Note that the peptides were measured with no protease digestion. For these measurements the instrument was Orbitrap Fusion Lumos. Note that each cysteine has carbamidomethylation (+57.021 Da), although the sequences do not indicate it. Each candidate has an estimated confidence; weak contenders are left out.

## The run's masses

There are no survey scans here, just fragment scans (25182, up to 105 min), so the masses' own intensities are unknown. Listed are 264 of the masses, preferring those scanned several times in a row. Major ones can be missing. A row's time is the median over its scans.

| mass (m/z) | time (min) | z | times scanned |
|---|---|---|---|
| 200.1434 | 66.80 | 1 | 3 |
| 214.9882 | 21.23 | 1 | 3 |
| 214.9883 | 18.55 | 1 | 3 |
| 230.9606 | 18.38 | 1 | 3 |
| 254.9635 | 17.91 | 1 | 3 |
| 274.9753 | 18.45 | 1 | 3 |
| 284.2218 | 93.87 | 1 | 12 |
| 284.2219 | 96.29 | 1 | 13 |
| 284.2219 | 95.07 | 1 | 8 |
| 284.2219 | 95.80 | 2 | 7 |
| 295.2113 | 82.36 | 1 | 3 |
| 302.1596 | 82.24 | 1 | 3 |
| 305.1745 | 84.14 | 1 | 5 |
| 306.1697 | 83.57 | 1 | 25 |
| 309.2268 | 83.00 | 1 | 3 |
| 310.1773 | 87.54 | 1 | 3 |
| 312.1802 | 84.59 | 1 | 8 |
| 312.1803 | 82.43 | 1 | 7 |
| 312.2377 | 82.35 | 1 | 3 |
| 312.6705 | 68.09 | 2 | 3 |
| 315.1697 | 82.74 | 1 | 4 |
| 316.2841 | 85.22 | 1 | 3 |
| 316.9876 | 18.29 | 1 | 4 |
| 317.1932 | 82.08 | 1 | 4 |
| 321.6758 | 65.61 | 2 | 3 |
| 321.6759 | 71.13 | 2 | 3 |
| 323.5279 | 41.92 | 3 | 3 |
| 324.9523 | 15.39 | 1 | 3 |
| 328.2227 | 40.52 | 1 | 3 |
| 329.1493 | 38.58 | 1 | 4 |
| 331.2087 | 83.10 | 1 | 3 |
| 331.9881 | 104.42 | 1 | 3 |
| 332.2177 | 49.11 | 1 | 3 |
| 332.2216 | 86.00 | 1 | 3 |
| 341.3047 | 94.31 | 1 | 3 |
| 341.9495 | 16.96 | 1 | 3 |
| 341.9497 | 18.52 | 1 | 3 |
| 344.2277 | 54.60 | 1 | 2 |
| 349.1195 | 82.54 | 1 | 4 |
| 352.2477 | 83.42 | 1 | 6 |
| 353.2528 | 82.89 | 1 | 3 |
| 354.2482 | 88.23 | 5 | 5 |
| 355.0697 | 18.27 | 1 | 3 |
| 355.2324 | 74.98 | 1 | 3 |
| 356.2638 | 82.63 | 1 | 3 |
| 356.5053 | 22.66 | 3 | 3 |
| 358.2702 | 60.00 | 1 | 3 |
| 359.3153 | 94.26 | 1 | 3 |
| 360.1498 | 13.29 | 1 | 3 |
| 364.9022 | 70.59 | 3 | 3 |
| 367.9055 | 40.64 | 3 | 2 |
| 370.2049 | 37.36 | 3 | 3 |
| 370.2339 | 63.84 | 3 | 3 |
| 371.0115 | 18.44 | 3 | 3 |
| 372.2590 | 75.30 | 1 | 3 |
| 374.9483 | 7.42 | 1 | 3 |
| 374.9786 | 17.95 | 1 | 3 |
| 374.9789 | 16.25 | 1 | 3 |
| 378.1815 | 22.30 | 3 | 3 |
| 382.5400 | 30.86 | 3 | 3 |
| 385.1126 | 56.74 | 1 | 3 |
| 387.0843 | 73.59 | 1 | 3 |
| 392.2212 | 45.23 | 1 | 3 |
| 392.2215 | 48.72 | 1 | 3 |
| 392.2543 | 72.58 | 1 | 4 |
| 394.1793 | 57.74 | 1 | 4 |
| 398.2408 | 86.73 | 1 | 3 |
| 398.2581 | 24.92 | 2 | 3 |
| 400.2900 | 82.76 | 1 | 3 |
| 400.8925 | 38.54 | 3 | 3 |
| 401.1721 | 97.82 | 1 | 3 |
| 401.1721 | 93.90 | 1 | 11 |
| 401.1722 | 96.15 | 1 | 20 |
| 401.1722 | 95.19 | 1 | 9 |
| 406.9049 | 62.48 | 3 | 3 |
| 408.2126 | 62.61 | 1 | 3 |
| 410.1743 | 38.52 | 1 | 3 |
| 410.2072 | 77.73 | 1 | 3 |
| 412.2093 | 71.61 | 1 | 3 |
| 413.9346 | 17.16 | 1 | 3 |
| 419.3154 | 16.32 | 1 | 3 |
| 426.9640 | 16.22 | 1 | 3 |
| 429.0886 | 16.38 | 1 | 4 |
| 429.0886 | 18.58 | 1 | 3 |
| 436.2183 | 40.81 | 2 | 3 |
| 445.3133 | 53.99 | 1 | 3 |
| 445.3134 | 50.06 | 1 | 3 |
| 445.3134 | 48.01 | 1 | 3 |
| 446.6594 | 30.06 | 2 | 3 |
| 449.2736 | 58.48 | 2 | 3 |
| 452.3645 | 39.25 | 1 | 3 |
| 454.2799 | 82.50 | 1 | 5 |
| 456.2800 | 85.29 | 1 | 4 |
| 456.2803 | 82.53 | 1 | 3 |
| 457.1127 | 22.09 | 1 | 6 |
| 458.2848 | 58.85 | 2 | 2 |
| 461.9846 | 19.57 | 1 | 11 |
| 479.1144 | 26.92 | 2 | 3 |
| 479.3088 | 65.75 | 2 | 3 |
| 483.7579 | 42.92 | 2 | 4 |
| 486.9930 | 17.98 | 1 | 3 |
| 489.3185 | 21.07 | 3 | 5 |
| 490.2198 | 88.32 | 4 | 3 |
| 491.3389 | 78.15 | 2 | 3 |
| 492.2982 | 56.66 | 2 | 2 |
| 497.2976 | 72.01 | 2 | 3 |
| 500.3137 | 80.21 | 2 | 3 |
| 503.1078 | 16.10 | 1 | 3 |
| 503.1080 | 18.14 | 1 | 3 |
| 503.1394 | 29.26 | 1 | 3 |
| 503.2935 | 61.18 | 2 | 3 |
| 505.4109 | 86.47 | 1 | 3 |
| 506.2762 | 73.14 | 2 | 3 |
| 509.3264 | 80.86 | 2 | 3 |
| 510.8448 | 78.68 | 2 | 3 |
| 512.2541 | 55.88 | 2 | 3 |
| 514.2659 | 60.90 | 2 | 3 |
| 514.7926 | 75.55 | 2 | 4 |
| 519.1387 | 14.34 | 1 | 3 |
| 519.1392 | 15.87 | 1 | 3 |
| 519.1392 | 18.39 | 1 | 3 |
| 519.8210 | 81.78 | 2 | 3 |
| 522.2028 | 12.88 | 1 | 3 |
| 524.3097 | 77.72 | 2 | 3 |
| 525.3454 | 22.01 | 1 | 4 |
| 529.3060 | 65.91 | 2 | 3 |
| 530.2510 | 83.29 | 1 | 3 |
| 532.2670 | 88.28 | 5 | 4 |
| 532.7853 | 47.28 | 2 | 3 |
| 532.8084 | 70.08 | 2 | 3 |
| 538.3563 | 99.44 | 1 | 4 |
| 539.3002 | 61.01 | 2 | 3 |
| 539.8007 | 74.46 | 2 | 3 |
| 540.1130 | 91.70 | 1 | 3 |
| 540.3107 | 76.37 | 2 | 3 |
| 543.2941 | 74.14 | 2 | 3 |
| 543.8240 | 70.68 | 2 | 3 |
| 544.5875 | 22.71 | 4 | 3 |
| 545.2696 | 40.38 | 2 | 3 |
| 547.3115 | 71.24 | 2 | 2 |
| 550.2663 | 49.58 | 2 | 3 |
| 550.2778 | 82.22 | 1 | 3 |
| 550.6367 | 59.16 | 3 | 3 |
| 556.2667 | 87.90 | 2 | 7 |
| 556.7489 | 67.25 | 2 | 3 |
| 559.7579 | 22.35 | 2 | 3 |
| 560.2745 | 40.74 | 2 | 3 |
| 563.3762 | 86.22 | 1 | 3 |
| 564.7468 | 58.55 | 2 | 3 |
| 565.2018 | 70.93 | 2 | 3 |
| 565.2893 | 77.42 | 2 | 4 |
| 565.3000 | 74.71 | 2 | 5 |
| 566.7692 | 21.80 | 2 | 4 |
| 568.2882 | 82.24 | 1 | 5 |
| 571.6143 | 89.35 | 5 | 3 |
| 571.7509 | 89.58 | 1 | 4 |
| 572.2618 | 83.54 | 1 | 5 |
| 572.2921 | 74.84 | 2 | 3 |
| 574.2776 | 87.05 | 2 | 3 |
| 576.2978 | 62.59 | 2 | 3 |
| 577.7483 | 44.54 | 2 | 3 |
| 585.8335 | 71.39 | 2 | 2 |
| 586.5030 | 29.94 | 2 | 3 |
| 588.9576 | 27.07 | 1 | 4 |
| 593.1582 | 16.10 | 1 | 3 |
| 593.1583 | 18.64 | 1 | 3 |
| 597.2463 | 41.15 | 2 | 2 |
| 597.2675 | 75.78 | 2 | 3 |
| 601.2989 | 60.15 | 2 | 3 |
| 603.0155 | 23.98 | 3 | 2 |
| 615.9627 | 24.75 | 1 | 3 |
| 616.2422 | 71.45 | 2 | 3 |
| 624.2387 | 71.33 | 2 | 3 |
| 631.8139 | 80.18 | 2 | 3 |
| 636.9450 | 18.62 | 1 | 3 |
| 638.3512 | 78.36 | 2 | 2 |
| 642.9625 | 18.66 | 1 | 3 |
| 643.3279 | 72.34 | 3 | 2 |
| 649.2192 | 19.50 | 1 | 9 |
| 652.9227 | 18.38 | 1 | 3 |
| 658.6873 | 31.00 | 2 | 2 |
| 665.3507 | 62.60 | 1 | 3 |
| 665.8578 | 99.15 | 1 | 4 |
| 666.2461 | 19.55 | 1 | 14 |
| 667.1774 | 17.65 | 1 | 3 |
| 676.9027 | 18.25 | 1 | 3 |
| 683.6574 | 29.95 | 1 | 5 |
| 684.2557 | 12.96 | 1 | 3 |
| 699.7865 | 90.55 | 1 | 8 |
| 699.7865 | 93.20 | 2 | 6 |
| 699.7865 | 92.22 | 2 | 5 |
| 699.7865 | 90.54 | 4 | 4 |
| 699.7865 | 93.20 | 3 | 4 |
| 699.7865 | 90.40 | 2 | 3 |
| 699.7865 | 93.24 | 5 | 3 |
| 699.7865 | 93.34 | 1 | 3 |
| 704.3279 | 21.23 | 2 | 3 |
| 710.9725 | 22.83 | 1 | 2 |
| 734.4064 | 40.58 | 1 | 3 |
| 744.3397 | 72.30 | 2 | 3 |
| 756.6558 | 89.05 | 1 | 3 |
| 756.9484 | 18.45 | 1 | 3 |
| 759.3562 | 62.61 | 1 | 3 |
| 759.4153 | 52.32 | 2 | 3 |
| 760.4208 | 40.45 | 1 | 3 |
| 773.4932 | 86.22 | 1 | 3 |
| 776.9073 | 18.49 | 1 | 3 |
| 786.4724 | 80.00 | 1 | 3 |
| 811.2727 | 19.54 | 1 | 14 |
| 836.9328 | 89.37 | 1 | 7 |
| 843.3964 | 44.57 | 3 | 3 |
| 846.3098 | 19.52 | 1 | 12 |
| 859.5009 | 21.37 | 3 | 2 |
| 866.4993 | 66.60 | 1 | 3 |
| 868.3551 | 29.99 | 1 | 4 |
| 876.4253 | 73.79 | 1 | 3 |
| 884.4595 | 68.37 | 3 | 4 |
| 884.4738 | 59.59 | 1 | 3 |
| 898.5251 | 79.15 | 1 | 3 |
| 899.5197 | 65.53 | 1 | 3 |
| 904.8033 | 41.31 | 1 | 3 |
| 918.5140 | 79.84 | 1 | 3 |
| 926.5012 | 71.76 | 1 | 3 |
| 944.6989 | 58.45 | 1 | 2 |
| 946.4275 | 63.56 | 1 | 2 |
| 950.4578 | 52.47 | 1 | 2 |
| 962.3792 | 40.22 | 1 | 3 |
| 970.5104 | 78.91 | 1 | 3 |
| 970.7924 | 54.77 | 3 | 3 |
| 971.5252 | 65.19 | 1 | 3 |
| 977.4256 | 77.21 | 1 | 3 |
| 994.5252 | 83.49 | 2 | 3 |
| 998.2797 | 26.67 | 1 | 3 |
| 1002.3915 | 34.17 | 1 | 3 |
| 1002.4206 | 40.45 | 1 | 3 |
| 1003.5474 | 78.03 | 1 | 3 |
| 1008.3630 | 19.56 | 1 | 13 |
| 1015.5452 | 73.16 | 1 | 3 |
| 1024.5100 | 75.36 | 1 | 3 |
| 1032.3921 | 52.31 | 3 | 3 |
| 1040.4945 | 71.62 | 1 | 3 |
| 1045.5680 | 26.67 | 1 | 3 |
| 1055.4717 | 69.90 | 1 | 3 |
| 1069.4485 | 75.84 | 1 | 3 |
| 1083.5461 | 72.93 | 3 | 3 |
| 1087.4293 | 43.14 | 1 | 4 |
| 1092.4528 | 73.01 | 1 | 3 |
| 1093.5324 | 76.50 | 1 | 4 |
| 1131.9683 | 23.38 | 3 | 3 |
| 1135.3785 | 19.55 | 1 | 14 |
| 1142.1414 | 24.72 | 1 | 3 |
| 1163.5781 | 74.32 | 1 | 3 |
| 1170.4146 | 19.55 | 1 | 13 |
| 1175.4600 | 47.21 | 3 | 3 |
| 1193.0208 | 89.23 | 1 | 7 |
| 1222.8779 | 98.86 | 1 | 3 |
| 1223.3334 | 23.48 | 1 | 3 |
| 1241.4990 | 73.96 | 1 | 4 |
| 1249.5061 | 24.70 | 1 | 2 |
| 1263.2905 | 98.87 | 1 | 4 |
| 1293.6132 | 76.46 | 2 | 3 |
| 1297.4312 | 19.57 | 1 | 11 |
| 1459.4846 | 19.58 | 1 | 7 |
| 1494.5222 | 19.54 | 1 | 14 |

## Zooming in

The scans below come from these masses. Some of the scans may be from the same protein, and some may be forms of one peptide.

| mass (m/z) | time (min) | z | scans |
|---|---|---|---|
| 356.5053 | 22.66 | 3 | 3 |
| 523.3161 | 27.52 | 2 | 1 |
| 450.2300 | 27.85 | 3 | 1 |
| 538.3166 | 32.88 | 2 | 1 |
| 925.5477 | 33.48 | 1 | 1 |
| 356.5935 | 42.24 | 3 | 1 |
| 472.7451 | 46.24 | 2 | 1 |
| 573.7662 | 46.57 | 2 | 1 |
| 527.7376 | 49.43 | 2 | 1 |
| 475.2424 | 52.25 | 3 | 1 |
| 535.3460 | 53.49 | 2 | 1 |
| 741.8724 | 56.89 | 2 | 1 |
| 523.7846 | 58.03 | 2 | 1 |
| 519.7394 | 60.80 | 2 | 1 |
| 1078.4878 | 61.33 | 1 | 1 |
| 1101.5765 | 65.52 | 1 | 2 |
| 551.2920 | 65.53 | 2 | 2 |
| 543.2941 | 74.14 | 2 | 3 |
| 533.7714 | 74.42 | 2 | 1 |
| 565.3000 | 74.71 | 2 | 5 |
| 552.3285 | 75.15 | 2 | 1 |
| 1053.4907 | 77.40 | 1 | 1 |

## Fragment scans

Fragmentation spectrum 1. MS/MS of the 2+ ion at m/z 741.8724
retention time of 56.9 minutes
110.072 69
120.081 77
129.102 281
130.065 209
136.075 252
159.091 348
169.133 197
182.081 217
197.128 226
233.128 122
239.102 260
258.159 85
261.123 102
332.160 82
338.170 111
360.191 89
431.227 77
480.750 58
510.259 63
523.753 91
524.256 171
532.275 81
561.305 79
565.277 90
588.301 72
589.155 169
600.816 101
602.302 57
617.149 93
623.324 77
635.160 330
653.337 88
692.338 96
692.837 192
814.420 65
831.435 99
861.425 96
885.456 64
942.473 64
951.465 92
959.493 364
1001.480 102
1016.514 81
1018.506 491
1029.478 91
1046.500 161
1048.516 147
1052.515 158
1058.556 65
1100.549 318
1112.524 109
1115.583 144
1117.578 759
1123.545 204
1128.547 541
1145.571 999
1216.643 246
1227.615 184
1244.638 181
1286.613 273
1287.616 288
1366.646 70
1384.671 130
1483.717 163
Ion assignments: 182.081 [y1] | 239.102 [y2] | 338.170 [y3] | 951.465 [y8] | 1052.515 [y9] | 1123.545 [y10] | 1286.613 [y11] | 692.338 [y12^2+] | 197.128 [b2] | 360.191 [b3] | 431.227 [b4] | 532.275 [b5] | 831.435 [b8] | 959.493 [b9] | 1145.571 [b10] | 1244.638 [b11] | 1366.646 [y12-NH3] | 942.473 [b9-NH3] | 1128.547 [b10-NH3] | 1227.615 [b11-NH3] | 169.133 [a2] | 1117.578 [a10] | 1216.643 [a11] | 233.128 [int(PY-CO)] | 261.123 [int(PY)] | 332.160 [int(PYA)] | 561.305 [int(PYATK)] | 136.075 [imm Y] | 159.091 [imm W] | 1287.616 [y11 M+1]
Top hit: VPYATKGNQWVGY
Reliability: 99%
Alternative assignments: none

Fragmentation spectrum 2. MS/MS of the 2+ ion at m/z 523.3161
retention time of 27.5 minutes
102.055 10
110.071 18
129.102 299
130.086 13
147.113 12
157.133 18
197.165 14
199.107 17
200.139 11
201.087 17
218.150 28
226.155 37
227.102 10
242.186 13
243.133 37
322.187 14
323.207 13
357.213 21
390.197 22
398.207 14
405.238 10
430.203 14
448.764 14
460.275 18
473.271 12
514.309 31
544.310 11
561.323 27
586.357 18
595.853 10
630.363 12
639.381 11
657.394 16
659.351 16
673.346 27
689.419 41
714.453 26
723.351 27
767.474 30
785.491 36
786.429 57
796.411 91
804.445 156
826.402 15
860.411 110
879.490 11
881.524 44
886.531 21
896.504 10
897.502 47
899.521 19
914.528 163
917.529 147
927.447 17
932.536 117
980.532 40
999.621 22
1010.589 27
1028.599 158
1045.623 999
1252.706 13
Ion assignments: 460.275 [y4] | 561.323 [y5] | 689.419 [y6] | 804.445 [y7] | 917.529 [y8] | 242.186 [b2] | 357.213 [b3] | 586.357 [b5] | 714.453 [b6] | 785.491 [b7] | 914.528 [b8] | 243.133 [y2-H2O] | 786.429 [y7-H2O] | 899.521 [y8-H2O] | 767.474 [b7-H2O] | 897.502 [b8-NH3] | 448.764 [b8-H2O^2+] | 886.531 [a8] | 514.309 [p-H2O^2+] | 1045.623 [p] | 473.271 [int(DKTK)] | 102.055 [imm E]
Top hit: KLDKTKAEL
Reliability: 99%
Alternative assignments: none

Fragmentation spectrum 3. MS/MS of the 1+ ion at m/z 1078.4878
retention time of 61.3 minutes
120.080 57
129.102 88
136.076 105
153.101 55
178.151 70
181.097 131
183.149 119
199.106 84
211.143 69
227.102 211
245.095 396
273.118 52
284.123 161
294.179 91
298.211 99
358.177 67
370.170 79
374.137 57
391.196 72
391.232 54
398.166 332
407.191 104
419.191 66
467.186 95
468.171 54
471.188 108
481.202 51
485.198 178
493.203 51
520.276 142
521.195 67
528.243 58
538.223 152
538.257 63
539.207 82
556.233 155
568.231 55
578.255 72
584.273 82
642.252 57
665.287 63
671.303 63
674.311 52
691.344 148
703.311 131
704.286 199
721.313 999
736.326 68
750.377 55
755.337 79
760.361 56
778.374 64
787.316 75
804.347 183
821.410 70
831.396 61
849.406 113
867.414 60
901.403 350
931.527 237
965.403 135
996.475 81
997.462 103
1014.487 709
Ion assignments: 227.102 [b2] | 284.123 [b3] | 398.166 [b4] | 485.198 [b5] | 556.233 [b6] | 804.347 [b8] | 467.186 [b5-H2O] | 468.171 [b5-NH3] | 538.223 [b6-H2O] | 539.207 [b6-NH3] | 787.316 [b8-NH3] | 199.106 [a2] | 370.170 [a4] | 528.243 [a6] | 273.118 [int(NSA)] | 407.191 [int(SAFT)] | 120.080 [imm F]
Top hit: PEGNSAFTQQ
Reliability: 90%
Alternative assignments: none

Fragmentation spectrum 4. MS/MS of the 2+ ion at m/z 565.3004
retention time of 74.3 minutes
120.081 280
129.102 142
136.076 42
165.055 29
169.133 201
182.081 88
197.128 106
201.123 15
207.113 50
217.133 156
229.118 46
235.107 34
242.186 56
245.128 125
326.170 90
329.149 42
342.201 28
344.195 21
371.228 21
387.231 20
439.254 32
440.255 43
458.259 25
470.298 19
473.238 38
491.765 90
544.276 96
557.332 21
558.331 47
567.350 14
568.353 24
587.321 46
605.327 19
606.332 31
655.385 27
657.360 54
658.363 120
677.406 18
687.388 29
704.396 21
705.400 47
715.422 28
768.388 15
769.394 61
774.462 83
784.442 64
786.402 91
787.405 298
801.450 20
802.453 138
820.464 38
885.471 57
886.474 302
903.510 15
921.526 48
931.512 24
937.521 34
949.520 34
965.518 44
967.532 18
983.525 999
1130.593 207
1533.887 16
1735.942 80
Ion assignments: 182.081 [y1] | 329.149 [y2] | 544.276 [y4] | 657.360 [y5] | 786.402 [y6] | 885.471 [y7] | 491.765 [y8^2+] | 245.128 [b2] | 344.195 [b3] | 473.238 [b4] | 801.450 [b7] | 768.388 [y6-H2O] | 217.133 [a2] | 326.170 [int(PVE)] | 342.201 [int(VEI)] | 371.228 [int(EIK)] | 439.254 [int(PVEI)] | 458.259 [int(EIKS)] | 470.298 [int(VEIK)] | 567.350 [int(PVEIK)] | 120.081 [imm F] | 136.076 [imm Y]
Top hit: FPVEIKSFY
Reliability: 99%
Alternative assignments: none

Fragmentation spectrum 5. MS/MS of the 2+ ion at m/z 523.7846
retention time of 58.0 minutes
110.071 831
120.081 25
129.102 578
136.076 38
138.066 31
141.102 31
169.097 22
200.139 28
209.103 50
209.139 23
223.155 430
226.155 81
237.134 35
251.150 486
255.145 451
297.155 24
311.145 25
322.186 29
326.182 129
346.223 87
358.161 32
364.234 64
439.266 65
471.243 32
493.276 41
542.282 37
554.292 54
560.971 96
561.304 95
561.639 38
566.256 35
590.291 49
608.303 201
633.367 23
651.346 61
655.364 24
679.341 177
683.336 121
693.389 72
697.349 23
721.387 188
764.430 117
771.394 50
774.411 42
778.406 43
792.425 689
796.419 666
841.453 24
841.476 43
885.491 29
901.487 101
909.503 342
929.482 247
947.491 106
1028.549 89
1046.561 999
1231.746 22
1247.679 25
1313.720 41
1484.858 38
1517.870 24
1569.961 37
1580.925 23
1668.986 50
Ion assignments: 255.145 [y2] | 326.182 [y3] | 439.266 [y4] | 554.292 [y5] | 683.336 [y6] | 796.419 [y7] | 909.503 [y8] | 251.150 [b2] | 364.234 [b3] | 493.276 [b4] | 608.303 [b5] | 721.387 [b6] | 792.425 [b7] | 929.482 [b8] | 237.134 [y2-H2O] | 778.406 [y7-H2O] | 346.223 [b3-H2O] | 590.291 [b5-H2O] | 774.411 [b7-H2O] | 223.155 [a2] | 693.389 [a6] | 764.430 [a7] | 901.487 [a8] | 1046.561 [p] | 209.103 [int(AH)] | 322.186 [int(IAH)] | 358.161 [int(LED)] | 471.243 [int(LLED)] | 110.071 [imm H]
Top hit: HLLEDIAHV
Reliability: 99%
Alternative assignments: none

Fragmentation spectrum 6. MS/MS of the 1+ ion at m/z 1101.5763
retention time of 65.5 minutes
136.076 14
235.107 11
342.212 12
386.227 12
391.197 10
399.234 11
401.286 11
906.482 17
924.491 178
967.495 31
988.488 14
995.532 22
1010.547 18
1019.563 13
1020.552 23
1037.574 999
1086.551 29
Ion assignments: 401.286 [y3] | 235.107 [b2] | 391.197 [b4] | 906.482 [b8-CH4SO] | 1037.574 [p-CH4SO] | 136.076 [imm Y]
Top hit: YAVGYM(+15.99)LRL
Reliability: 90%
Alternative assignments: none

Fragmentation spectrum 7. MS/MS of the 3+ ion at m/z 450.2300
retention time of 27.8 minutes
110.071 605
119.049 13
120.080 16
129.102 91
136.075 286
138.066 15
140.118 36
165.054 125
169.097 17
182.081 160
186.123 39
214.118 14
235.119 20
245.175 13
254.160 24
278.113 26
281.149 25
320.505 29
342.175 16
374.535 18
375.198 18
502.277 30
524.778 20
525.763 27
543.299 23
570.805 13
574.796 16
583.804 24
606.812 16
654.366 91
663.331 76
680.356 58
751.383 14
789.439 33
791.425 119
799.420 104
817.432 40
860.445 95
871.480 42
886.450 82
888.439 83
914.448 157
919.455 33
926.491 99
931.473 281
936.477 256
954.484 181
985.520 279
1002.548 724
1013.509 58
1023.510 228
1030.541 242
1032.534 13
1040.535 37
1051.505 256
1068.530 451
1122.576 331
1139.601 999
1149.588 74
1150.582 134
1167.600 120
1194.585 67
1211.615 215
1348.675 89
Ion assignments: 182.081 [y1] | 281.149 [y2] | 1211.615 [y10] | 235.119 [b2] | 663.331 [b6] | 791.425 [b7] | 954.484 [b8] | 1068.530 [b9] | 1167.600 [b10] | 1194.585 [y10-NH3] | 936.477 [b8-H2O] | 1051.505 [b9-NH3] | 525.763 [b9-H2O^2+] | 1149.588 [b10-H2O] | 1150.582 [b10-NH3] | 926.491 [a8] | 1040.535 [a9] | 1139.601 [a10] | 1348.675 [p] | 654.366 [int(PRTGNK)] | 110.071 [imm H] | 136.075 [imm Y]
Top hit: HPRTGNKYNVY
Reliability: 99%
Alternative assignments: none

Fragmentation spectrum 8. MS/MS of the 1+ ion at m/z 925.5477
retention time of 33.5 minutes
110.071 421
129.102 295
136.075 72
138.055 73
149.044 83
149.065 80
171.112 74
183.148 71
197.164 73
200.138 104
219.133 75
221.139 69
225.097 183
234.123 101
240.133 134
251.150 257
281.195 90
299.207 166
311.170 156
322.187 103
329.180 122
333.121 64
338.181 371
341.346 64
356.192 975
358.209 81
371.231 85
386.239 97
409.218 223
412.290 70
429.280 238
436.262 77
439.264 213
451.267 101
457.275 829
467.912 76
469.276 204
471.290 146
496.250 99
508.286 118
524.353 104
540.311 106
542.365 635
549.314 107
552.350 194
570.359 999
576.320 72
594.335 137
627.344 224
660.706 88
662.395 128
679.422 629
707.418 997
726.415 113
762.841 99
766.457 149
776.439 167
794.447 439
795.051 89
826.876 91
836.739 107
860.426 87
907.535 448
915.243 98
Ion assignments: 219.133 [y2] | 356.192 [y3] | 469.276 [y4] | 540.311 [y5] | 627.344 [y6] | 726.415 [y7] | 200.138 [b2] | 299.207 [b3] | 386.239 [b4] | 457.275 [b5] | 570.359 [b6] | 707.418 [b7] | 794.447 [b8] | 338.181 [y3-H2O] | 451.267 [y4-H2O] | 439.264 [b5-H2O] | 552.350 [b6-H2O] | 776.439 [b8-H2O] | 429.280 [a5] | 542.365 [a6] | 679.422 [a7] | 766.457 [a8] | 907.535 [p-H2O] | 171.112 [int(AV)] | 225.097 [int(HS)] | 251.150 [int(IH)] | 322.187 [int(AIH)] | 329.180 [int(AVSA)] | 371.231 [int(VSAI)] | 409.218 [int(SAIH)] | 110.071 [imm H]
Top hit: KAVSAIHSL
Reliability: 99%
Alternative assignments: none

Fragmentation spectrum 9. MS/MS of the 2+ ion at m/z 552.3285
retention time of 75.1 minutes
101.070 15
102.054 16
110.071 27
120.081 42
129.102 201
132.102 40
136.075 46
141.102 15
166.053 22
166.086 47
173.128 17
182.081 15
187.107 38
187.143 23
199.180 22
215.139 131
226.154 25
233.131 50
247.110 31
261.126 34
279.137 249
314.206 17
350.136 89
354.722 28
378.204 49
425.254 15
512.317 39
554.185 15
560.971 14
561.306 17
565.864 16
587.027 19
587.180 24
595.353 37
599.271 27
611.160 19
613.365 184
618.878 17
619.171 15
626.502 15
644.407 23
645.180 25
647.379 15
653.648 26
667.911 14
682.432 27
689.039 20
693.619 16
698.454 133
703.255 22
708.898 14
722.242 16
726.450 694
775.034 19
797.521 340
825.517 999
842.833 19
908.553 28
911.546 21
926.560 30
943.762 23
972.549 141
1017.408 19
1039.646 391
Ion assignments: 132.102 [y1] | 279.137 [y2] | 378.204 [y3] | 512.317 [b4] | 613.365 [b5] | 726.450 [b6] | 825.517 [b7] | 972.549 [b8] | 215.139 [y2-CH4SO] | 261.126 [y2-H2O] | 314.206 [y3-CH4SO] | 595.353 [b5-H2O] | 354.722 [b6-H2O^2+] | 908.553 [b8-CH4SO] | 698.454 [a6] | 797.521 [a7] | 247.110 [int(VM(+15.99))] | 102.054 [imm E]
Top hit: RILETLVM(+15.99)L
Reliability: 99%
Alternative assignments: none

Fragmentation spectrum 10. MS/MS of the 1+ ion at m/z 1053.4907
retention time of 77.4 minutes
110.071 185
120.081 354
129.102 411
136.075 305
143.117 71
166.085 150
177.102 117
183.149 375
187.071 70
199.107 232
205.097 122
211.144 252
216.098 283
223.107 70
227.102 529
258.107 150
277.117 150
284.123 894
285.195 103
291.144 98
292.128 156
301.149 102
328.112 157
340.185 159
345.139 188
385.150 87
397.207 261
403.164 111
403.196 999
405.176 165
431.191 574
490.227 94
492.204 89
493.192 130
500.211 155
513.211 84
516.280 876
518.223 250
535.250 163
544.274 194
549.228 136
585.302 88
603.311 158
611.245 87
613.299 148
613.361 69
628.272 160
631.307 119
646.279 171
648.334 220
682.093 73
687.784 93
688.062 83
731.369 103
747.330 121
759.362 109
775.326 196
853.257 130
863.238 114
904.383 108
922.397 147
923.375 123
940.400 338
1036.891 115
Ion assignments: 166.085 [y1] | 940.400 [y8] | 211.144 [b2] | 340.185 [b3] | 397.207 [b4] | 544.274 [b5] | 631.307 [b6] | 759.362 [b7] | 277.117 [y2-H2O] | 405.176 [y3-H2O] | 492.204 [y4-H2O] | 493.192 [y4-NH3] | 922.397 [y8-H2O] | 923.375 [y8-NH3] | 613.299 [b6-H2O] | 183.149 [a2] | 516.280 [a5] | 603.311 [a6] | 731.369 [a7] | 284.123 [int(PEG)] | 292.128 [int(GFS)] | 345.139 [int(SQE)] | 431.191 [int(PEGF)] | 518.223 [int(PEGFS)] | 646.279 [int(PEGFSQ)] | 120.081 [imm F]
Top hit: LPEGFSQEF
Reliability: 99%
Alternative assignments: none

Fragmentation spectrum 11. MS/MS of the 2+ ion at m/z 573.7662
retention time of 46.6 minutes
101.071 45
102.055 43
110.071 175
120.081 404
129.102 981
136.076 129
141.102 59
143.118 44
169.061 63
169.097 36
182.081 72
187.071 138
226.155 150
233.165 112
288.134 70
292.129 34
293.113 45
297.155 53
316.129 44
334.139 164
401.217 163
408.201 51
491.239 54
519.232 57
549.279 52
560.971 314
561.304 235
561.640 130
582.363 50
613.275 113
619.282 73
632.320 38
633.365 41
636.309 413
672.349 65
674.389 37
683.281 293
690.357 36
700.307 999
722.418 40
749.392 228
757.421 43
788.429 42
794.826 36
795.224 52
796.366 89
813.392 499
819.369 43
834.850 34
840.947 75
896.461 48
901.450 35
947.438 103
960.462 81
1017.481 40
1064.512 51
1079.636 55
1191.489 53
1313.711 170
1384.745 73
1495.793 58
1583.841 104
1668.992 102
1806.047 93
Ion assignments: 182.081 [y1] | 613.275 [y4] | 700.307 [y5] | 813.392 [y6] | 960.462 [y7] | 1017.481 [y8] | 187.071 [b2] | 334.139 [b3] | 690.357 [b6] | 292.129 [y2-H2O] | 293.113 [y2-NH3] | 549.279 [y4-CH4SO] | 636.309 [y5-CH4SO] | 683.281 [y5-NH3] | 749.392 [y6-CH4SO] | 796.366 [y6-NH3] | 896.461 [y7-CH4SO] | 169.061 [b2-H2O] | 316.129 [b3-H2O] | 672.349 [b6-H2O] | 901.450 [b8-CH4SO] | 947.438 [b8-H2O] | 102.055 [a1] | 519.232 [int(SRM(+15.99)Q)] | 101.071 [imm Q] | 120.081 [imm F] | 136.076 [imm Y]
Top hit: EGFISRM(+15.99)QY
Reliability: 99%
Alternative assignments: none

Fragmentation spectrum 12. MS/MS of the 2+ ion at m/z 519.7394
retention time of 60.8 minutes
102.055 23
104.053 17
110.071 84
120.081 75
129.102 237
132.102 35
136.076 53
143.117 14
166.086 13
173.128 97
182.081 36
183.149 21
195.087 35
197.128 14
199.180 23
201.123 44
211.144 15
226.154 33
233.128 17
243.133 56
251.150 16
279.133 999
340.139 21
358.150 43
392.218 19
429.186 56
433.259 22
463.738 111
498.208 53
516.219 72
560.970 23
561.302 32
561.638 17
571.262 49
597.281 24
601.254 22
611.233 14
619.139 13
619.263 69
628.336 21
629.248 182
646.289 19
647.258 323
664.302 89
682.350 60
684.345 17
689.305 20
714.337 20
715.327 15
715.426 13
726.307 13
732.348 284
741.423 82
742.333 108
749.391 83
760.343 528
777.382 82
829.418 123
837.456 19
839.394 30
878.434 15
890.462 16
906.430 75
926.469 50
Ion assignments: 182.081 [y1] | 279.133 [y2] | 392.218 [y3] | 195.087 [b2] | 358.150 [b3] | 429.186 [b4] | 516.219 [b5] | 647.258 [b6] | 760.343 [b7] | 340.139 [b3-H2O] | 498.208 [b5-H2O] | 629.248 [b6-H2O] | 742.333 [b7-H2O] | 619.263 [a6] | 732.348 [a7] | 183.149 [int(LP-CO)] | 211.144 [int(LP)] | 104.053 [imm M] | 110.071 [imm H] | 136.076 [imm Y]
Top hit: HGYASMLPY
Reliability: 99%
Alternative assignments: none

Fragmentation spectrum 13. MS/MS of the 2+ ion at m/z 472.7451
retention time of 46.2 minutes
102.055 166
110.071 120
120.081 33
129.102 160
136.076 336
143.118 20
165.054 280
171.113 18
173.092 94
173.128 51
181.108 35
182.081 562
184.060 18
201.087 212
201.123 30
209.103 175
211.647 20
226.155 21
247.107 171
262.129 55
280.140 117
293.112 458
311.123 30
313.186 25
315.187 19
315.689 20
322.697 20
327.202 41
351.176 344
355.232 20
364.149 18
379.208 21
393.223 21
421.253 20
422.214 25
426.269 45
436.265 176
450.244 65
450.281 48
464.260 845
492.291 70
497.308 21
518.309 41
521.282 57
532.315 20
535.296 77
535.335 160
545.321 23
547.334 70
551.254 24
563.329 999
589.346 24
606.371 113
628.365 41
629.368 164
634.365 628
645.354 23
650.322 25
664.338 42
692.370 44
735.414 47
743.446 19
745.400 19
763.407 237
Ion assignments: 182.081 [y1] | 311.123 [y2] | 209.103 [b2] | 280.140 [b3] | 351.176 [b4] | 464.260 [b5] | 563.329 [b6] | 634.365 [b7] | 763.407 [b8] | 293.112 [y2-H2O] | 364.149 [y3-H2O] | 262.129 [b3-H2O] | 545.321 [b6-H2O] | 745.400 [b8-H2O] | 181.108 [a2] | 436.265 [a5] | 535.335 [a6] | 606.371 [a7] | 735.414 [a8] | 143.118 [int(VA-CO)] | 171.113 [int(VA)] | 173.092 [int(AE-CO)] | 201.087 [int(AE)] | 327.202 [int(AAAL)] | 355.232 [int(AALV)] | 102.055 [imm E] | 110.071 [imm H] | 136.076 [imm Y]
Top hit: HAAALVAEY
Reliability: 99%
Alternative assignments: none

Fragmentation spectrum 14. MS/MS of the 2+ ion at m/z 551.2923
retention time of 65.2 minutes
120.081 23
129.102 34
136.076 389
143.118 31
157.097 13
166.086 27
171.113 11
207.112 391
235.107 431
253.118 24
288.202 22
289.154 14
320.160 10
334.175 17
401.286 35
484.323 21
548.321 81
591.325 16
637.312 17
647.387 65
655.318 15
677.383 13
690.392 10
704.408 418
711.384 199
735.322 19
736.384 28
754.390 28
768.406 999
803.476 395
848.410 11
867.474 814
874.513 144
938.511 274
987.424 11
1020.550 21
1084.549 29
Ion assignments: 288.202 [y2] | 401.286 [y3] | 548.321 [y4] | 711.384 [y5] | 768.406 [y6] | 867.474 [y7] | 938.511 [y8] | 235.107 [b2] | 334.175 [b3] | 484.323 [y4-CH4SO] | 647.387 [y5-CH4SO] | 704.408 [y6-CH4SO] | 803.476 [y7-CH4SO] | 874.513 [y8-CH4SO] | 207.112 [a2] | 129.102 [int(VG-CO)] | 143.118 [int(AV-CO)] | 157.097 [int(VG)] | 171.113 [int(AV)] | 320.160 [int(VGY)] | 136.076 [imm Y]
Top hit: YAVGYM(+15.99)LRL
Reliability: 99%
Alternative assignments: none

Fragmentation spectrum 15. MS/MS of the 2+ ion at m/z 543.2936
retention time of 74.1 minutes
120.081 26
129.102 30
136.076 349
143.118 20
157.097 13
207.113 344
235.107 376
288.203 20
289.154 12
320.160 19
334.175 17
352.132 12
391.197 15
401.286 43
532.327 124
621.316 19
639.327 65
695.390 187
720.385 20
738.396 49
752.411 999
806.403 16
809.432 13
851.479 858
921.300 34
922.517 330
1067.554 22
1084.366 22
Compared with scan 6, the neutral mass is about 16.00 Da lighter. Shared peaks include scan 6's b2, b4 and y3.
Ion assignments: 288.203 [y2] | 401.286 [y3] | 532.327 [y4] | 695.390 [y5] | 752.411 [y6] | 851.479 [y7] | 922.517 [y8] | 235.107 [b2] | 334.175 [b3] | 391.197 [b4] | 207.113 [a2] | 129.102 [int(VG-CO)] | 157.097 [int(VG)] | 320.160 [int(VGY)] | 352.132 [int(GYM)] | 136.076 [imm Y]
Top hit: YAVGYMLRL
Reliability: 99%
Alternative assignments: none

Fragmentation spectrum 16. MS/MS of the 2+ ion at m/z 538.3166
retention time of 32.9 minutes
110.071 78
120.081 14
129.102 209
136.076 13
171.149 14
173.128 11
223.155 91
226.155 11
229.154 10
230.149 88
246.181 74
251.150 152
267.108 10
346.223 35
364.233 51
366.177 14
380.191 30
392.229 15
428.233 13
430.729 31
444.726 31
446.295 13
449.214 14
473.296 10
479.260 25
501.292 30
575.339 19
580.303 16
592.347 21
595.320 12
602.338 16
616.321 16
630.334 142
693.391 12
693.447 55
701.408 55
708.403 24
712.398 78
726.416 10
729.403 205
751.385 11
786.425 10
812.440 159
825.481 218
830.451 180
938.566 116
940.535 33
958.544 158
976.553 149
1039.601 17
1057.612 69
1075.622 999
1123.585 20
Ion assignments: 246.181 [y2] | 446.295 [y4] | 575.339 [y5] | 712.398 [y6] | 825.481 [y7] | 938.566 [y8] | 251.150 [b2] | 364.233 [b3] | 501.292 [b4] | 630.334 [b5] | 729.403 [b6] | 830.451 [b7] | 958.544 [b8] | 229.154 [y2-NH3] | 346.223 [b3-H2O] | 812.440 [b7-H2O] | 940.535 [b8-H2O] | 223.155 [a2] | 473.296 [a4] | 602.338 [a5] | 701.408 [a6] | 1075.622 [p] | 230.149 [int(TK)] | 267.108 [int(HE)] | 366.177 [int(HEV)] | 380.191 [int(IHE)] | 479.260 [int(IHEV)] | 110.071 [imm H]
Top hit: HLIHEVTKV
Reliability: 99%
Alternative assignments: none

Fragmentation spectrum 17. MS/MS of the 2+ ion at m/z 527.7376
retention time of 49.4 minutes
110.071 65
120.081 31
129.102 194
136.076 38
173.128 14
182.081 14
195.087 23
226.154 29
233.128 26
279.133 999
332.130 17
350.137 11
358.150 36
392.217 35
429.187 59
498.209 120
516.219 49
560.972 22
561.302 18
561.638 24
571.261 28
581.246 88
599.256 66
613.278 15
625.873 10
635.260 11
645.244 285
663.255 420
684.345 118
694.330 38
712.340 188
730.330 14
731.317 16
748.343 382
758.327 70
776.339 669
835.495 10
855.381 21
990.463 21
Against scan 12, this peptide measures about 16.00 Da heavier. Recurring here: that scan's b2, b3, b4, b5, y1, y2 and y3. Moved by the same mass: that scan's b6 to 663.255, b7 to 776.339.
Ion assignments: 182.081 [y1] | 279.133 [y2] | 392.217 [y3] | 195.087 [b2] | 358.150 [b3] | 429.187 [b4] | 516.219 [b5] | 663.255 [b6] | 332.130 [b6^2+] | 776.339 [b7] | 498.209 [b5-H2O] | 599.256 [b6-CH4SO] | 645.244 [b6-H2O] | 712.340 [b7-CH4SO] | 758.327 [b7-H2O] | 855.381 [b8-H2O] | 635.260 [a6] | 748.343 [a7] | 110.071 [imm H] | 136.076 [imm Y]
Top hit: HGYASM(+15.99)LPY
Reliability: 99%
Alternative assignments: none

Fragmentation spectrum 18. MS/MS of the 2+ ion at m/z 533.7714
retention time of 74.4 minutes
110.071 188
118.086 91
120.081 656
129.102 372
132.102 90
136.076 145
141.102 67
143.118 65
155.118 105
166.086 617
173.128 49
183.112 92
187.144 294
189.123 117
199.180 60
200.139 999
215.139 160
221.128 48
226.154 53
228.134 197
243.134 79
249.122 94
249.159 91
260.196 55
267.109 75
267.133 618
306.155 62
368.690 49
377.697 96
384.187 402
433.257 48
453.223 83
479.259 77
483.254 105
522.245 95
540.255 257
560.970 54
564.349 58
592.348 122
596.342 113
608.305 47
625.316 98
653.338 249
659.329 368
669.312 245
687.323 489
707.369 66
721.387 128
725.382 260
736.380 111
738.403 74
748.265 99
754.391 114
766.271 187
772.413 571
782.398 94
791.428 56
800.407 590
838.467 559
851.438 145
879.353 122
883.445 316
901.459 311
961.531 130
Ion assignments: 166.086 [y1] | 267.133 [y2] | 453.223 [b4] | 540.255 [b5] | 687.323 [b6] | 800.407 [b7] | 901.459 [b8] | 249.122 [y2-H2O] | 522.245 [b5-H2O] | 669.312 [b6-H2O] | 782.398 [b7-H2O] | 883.445 [b8-H2O] | 659.329 [a6] | 772.413 [a7] | 306.155 [int(PAH)] | 653.338 [int(PAHSFI)] | 110.071 [imm H] | 120.081 [imm F]
Top hit: FPAHSFITF
Reliability: 99%
Alternative assignments: none

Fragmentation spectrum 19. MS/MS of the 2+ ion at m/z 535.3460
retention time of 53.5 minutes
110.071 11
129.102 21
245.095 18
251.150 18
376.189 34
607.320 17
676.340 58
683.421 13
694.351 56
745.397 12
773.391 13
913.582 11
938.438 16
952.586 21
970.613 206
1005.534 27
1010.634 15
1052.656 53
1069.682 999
Ion assignments: 913.582 [y8] | 683.421 [b6] | 952.586 [b8] | 1069.682 [p]
Top hit: RLLSVNIRV
Reliability: 90%
Alternative assignments: none
Probably co-isolated: HLLNESPM(+15.99)L, 2+, precursor 535.27. Ions: 251.150 [b2] | 376.189 [y3] | 607.320 [b5] | 694.351 [b6] | 938.438 [b8]

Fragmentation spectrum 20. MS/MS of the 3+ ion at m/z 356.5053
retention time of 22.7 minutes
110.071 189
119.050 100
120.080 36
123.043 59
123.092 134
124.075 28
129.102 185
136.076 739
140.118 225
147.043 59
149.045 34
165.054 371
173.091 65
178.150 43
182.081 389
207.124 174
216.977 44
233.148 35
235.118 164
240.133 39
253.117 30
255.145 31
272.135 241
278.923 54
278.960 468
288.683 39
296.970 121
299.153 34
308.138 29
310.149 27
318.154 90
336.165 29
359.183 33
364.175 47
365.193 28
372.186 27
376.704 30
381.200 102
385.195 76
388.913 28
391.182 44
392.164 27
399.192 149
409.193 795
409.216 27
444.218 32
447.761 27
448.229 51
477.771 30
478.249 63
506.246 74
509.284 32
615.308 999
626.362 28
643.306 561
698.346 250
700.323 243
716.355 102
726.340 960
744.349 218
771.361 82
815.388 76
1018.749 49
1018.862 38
Ion assignments: 182.081 [y1] | 253.117 [y2] | 272.135 [b2] | 409.193 [b3] | 506.246 [b4] | 643.306 [b5] | 744.349 [b6] | 815.388 [b7] | 391.182 [b3-H2O] | 392.164 [b3-NH3] | 726.340 [b6-H2O] | 399.192 [b7-H2O^2+] | 381.200 [a3] | 478.249 [a4] | 615.308 [a5] | 716.355 [a6] | 173.091 [int(TA)] | 207.124 [int(HP-CO)] | 235.118 [int(HP)] | 310.149 [int(HTA)] | 318.154 [int(PHT-H2O)] | 336.165 [int(PHT)] | 110.071 [imm H] | 136.076 [imm Y]
Top hit: RDHPHTAAY
Reliability: 99%
Alternative assignments: none

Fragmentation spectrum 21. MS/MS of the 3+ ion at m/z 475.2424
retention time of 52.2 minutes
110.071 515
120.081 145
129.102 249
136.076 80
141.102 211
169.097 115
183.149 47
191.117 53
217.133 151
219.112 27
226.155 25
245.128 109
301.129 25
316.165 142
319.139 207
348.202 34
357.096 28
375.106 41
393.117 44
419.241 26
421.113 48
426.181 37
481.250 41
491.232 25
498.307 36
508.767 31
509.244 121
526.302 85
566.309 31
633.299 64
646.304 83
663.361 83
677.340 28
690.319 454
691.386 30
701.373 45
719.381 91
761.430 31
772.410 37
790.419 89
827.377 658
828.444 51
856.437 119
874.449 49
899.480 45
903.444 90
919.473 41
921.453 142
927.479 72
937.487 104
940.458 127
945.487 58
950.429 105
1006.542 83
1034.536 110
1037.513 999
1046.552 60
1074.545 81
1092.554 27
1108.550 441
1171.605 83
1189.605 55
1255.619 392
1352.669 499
Ion assignments: 319.139 [y2] | 633.299 [y6] | 690.319 [y7] | 827.377 [y8] | 940.458 [y9] | 1037.513 [y10] | 1108.550 [y11] | 1255.619 [y12] | 1352.669 [y13] | 169.097 [b2] | 316.165 [b3] | 301.129 [y2-H2O] | 141.102 [a2] | 191.117 [int(FA-CO)] | 217.133 [int(PF-CO)] | 219.112 [int(FA)] | 245.128 [int(PF)] | 348.202 [int(PLH)] | 419.241 [int(APLH)] | 526.302 [int(PFAPL)] | 663.361 [int(PFAPLH)] | 110.071 [imm H] | 120.081 [imm F] | 136.076 [imm Y]
Top hit: APFAPLHGGGSLHY
Reliability: 99%
Alternative assignments: none

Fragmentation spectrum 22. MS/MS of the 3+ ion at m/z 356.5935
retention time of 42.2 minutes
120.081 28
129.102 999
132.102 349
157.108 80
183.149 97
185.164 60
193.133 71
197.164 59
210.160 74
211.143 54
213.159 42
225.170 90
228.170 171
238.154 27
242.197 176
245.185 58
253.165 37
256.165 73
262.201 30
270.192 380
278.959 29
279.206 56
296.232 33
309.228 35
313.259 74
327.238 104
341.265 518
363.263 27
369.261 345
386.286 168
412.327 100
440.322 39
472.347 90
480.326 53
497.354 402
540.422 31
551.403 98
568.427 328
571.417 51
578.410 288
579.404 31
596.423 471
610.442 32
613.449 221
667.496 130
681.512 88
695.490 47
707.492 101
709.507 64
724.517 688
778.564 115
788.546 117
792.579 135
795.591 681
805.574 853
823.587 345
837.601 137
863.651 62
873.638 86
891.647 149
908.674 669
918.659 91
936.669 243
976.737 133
Ion assignments: 132.102 [y1] | 245.185 [y2] | 472.347 [y4] | 571.417 [y5] | 270.192 [b2] | 369.261 [b3] | 497.354 [b4] | 596.423 [b5] | 724.517 [b6] | 823.587 [b7] | 936.669 [b8] | 253.165 [b2-NH3] | 480.326 [b4-NH3] | 578.410 [b5-H2O] | 707.492 [b6-NH3] | 805.574 [b7-H2O] | 918.659 [b8-H2O] | 242.197 [a2] | 341.265 [a3] | 568.427 [a5] | 795.591 [a7] | 908.674 [a8] | 185.164 [int(LV-CO)] | 213.159 [int(LV)] | 228.170 [int(VK)] | 327.238 [int(VKV)] | 440.322 [int(LVKV)]
Top hit: RLVKVKVLL
Reliability: 99%
Alternative assignments: none

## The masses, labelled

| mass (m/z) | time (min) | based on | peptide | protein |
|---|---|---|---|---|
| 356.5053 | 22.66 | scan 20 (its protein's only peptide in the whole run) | RDHPHTAAY | PTRHD1 (rests on one peptide) |
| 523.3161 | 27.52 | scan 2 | KLDKTKAEL | DOCK8 |
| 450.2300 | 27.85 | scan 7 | HPRTGNKYNVY | EPRS1 |
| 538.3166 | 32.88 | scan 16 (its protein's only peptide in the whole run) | HLIHEVTKV | GANAB (rests on one peptide) |
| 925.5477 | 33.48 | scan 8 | KAVSAIHSL | DOCK8 |
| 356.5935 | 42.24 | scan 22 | RLVKVKVLL | ARID4A |
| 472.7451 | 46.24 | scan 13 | HAAALVAEY | DOCK8 (or a close relative) |
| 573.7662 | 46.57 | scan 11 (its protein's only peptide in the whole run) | EGFISRM(+15.99)QY | CAPG (rests on one peptide) |
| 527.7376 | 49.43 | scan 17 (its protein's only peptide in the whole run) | HGYASM(+15.99)LPY | MXD1 (rests on one peptide) |
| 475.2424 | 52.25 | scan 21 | APFAPLHGGGSLHY | NEFH |
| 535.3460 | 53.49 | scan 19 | RLLSVNIRV | EPRS1 |
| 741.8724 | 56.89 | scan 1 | VPYATKGNQWVGY | CHI3L1 |
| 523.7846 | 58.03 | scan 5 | HLLEDIAHV | NEFH |
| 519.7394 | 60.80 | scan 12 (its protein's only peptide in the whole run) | HGYASMLPY | MXD1 (rests on one peptide) |
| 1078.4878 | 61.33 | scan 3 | PEGNSAFTQQ | - |
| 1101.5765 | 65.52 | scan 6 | YAVGYM(+15.99)LRL | CHI3L1 |
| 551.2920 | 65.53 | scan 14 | YAVGYM(+15.99)LRL | CHI3L1 |
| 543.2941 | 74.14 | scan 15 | YAVGYMLRL | CHI3L1 |
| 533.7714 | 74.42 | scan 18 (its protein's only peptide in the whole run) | FPAHSFITF | CELSR2 (rests on one peptide) |
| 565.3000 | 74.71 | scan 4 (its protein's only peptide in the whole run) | FPVEIKSFY | NARS1 (rests on one peptide) |
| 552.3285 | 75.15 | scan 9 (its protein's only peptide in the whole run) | RILETLVM(+15.99)L | LMBR1 (rests on one peptide) |
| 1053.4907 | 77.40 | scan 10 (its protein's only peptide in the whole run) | LPEGFSQEF | DHX29 (rests on one peptide) |

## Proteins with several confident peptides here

- Scans 1, 6, 14 and 15: 2 peptides of Chitinase-3-like protein 1 (CHI3L1, P36222, Homo sapiens). These scans cover residues 239-247 and 316-328 of its 383 residues.
- Scans 2, 8 and 13: 3 peptides of Dedicator of cytokinesis protein 8 (DOCK8, Q8NF50, Homo sapiens). These scans cover residues 1184-1192, 1411-1419 and 1667-1675 of its 2099 residues. 1 of the peptides could also come from a close relative.
- Scans 5 and 21: 2 peptides of Neurofilament heavy polypeptide (NEFH, P12036, Homo sapiens). These scans cover residues 13-26 and 173-181 of its 1020 residues.
- Scans 7 and 19: 2 peptides of Bifunctional glutamate/proline--tRNA ligase (EPRS1, P07814, Homo sapiens). These scans cover residues 364-374 and 1333-1341 of its 1512 residues.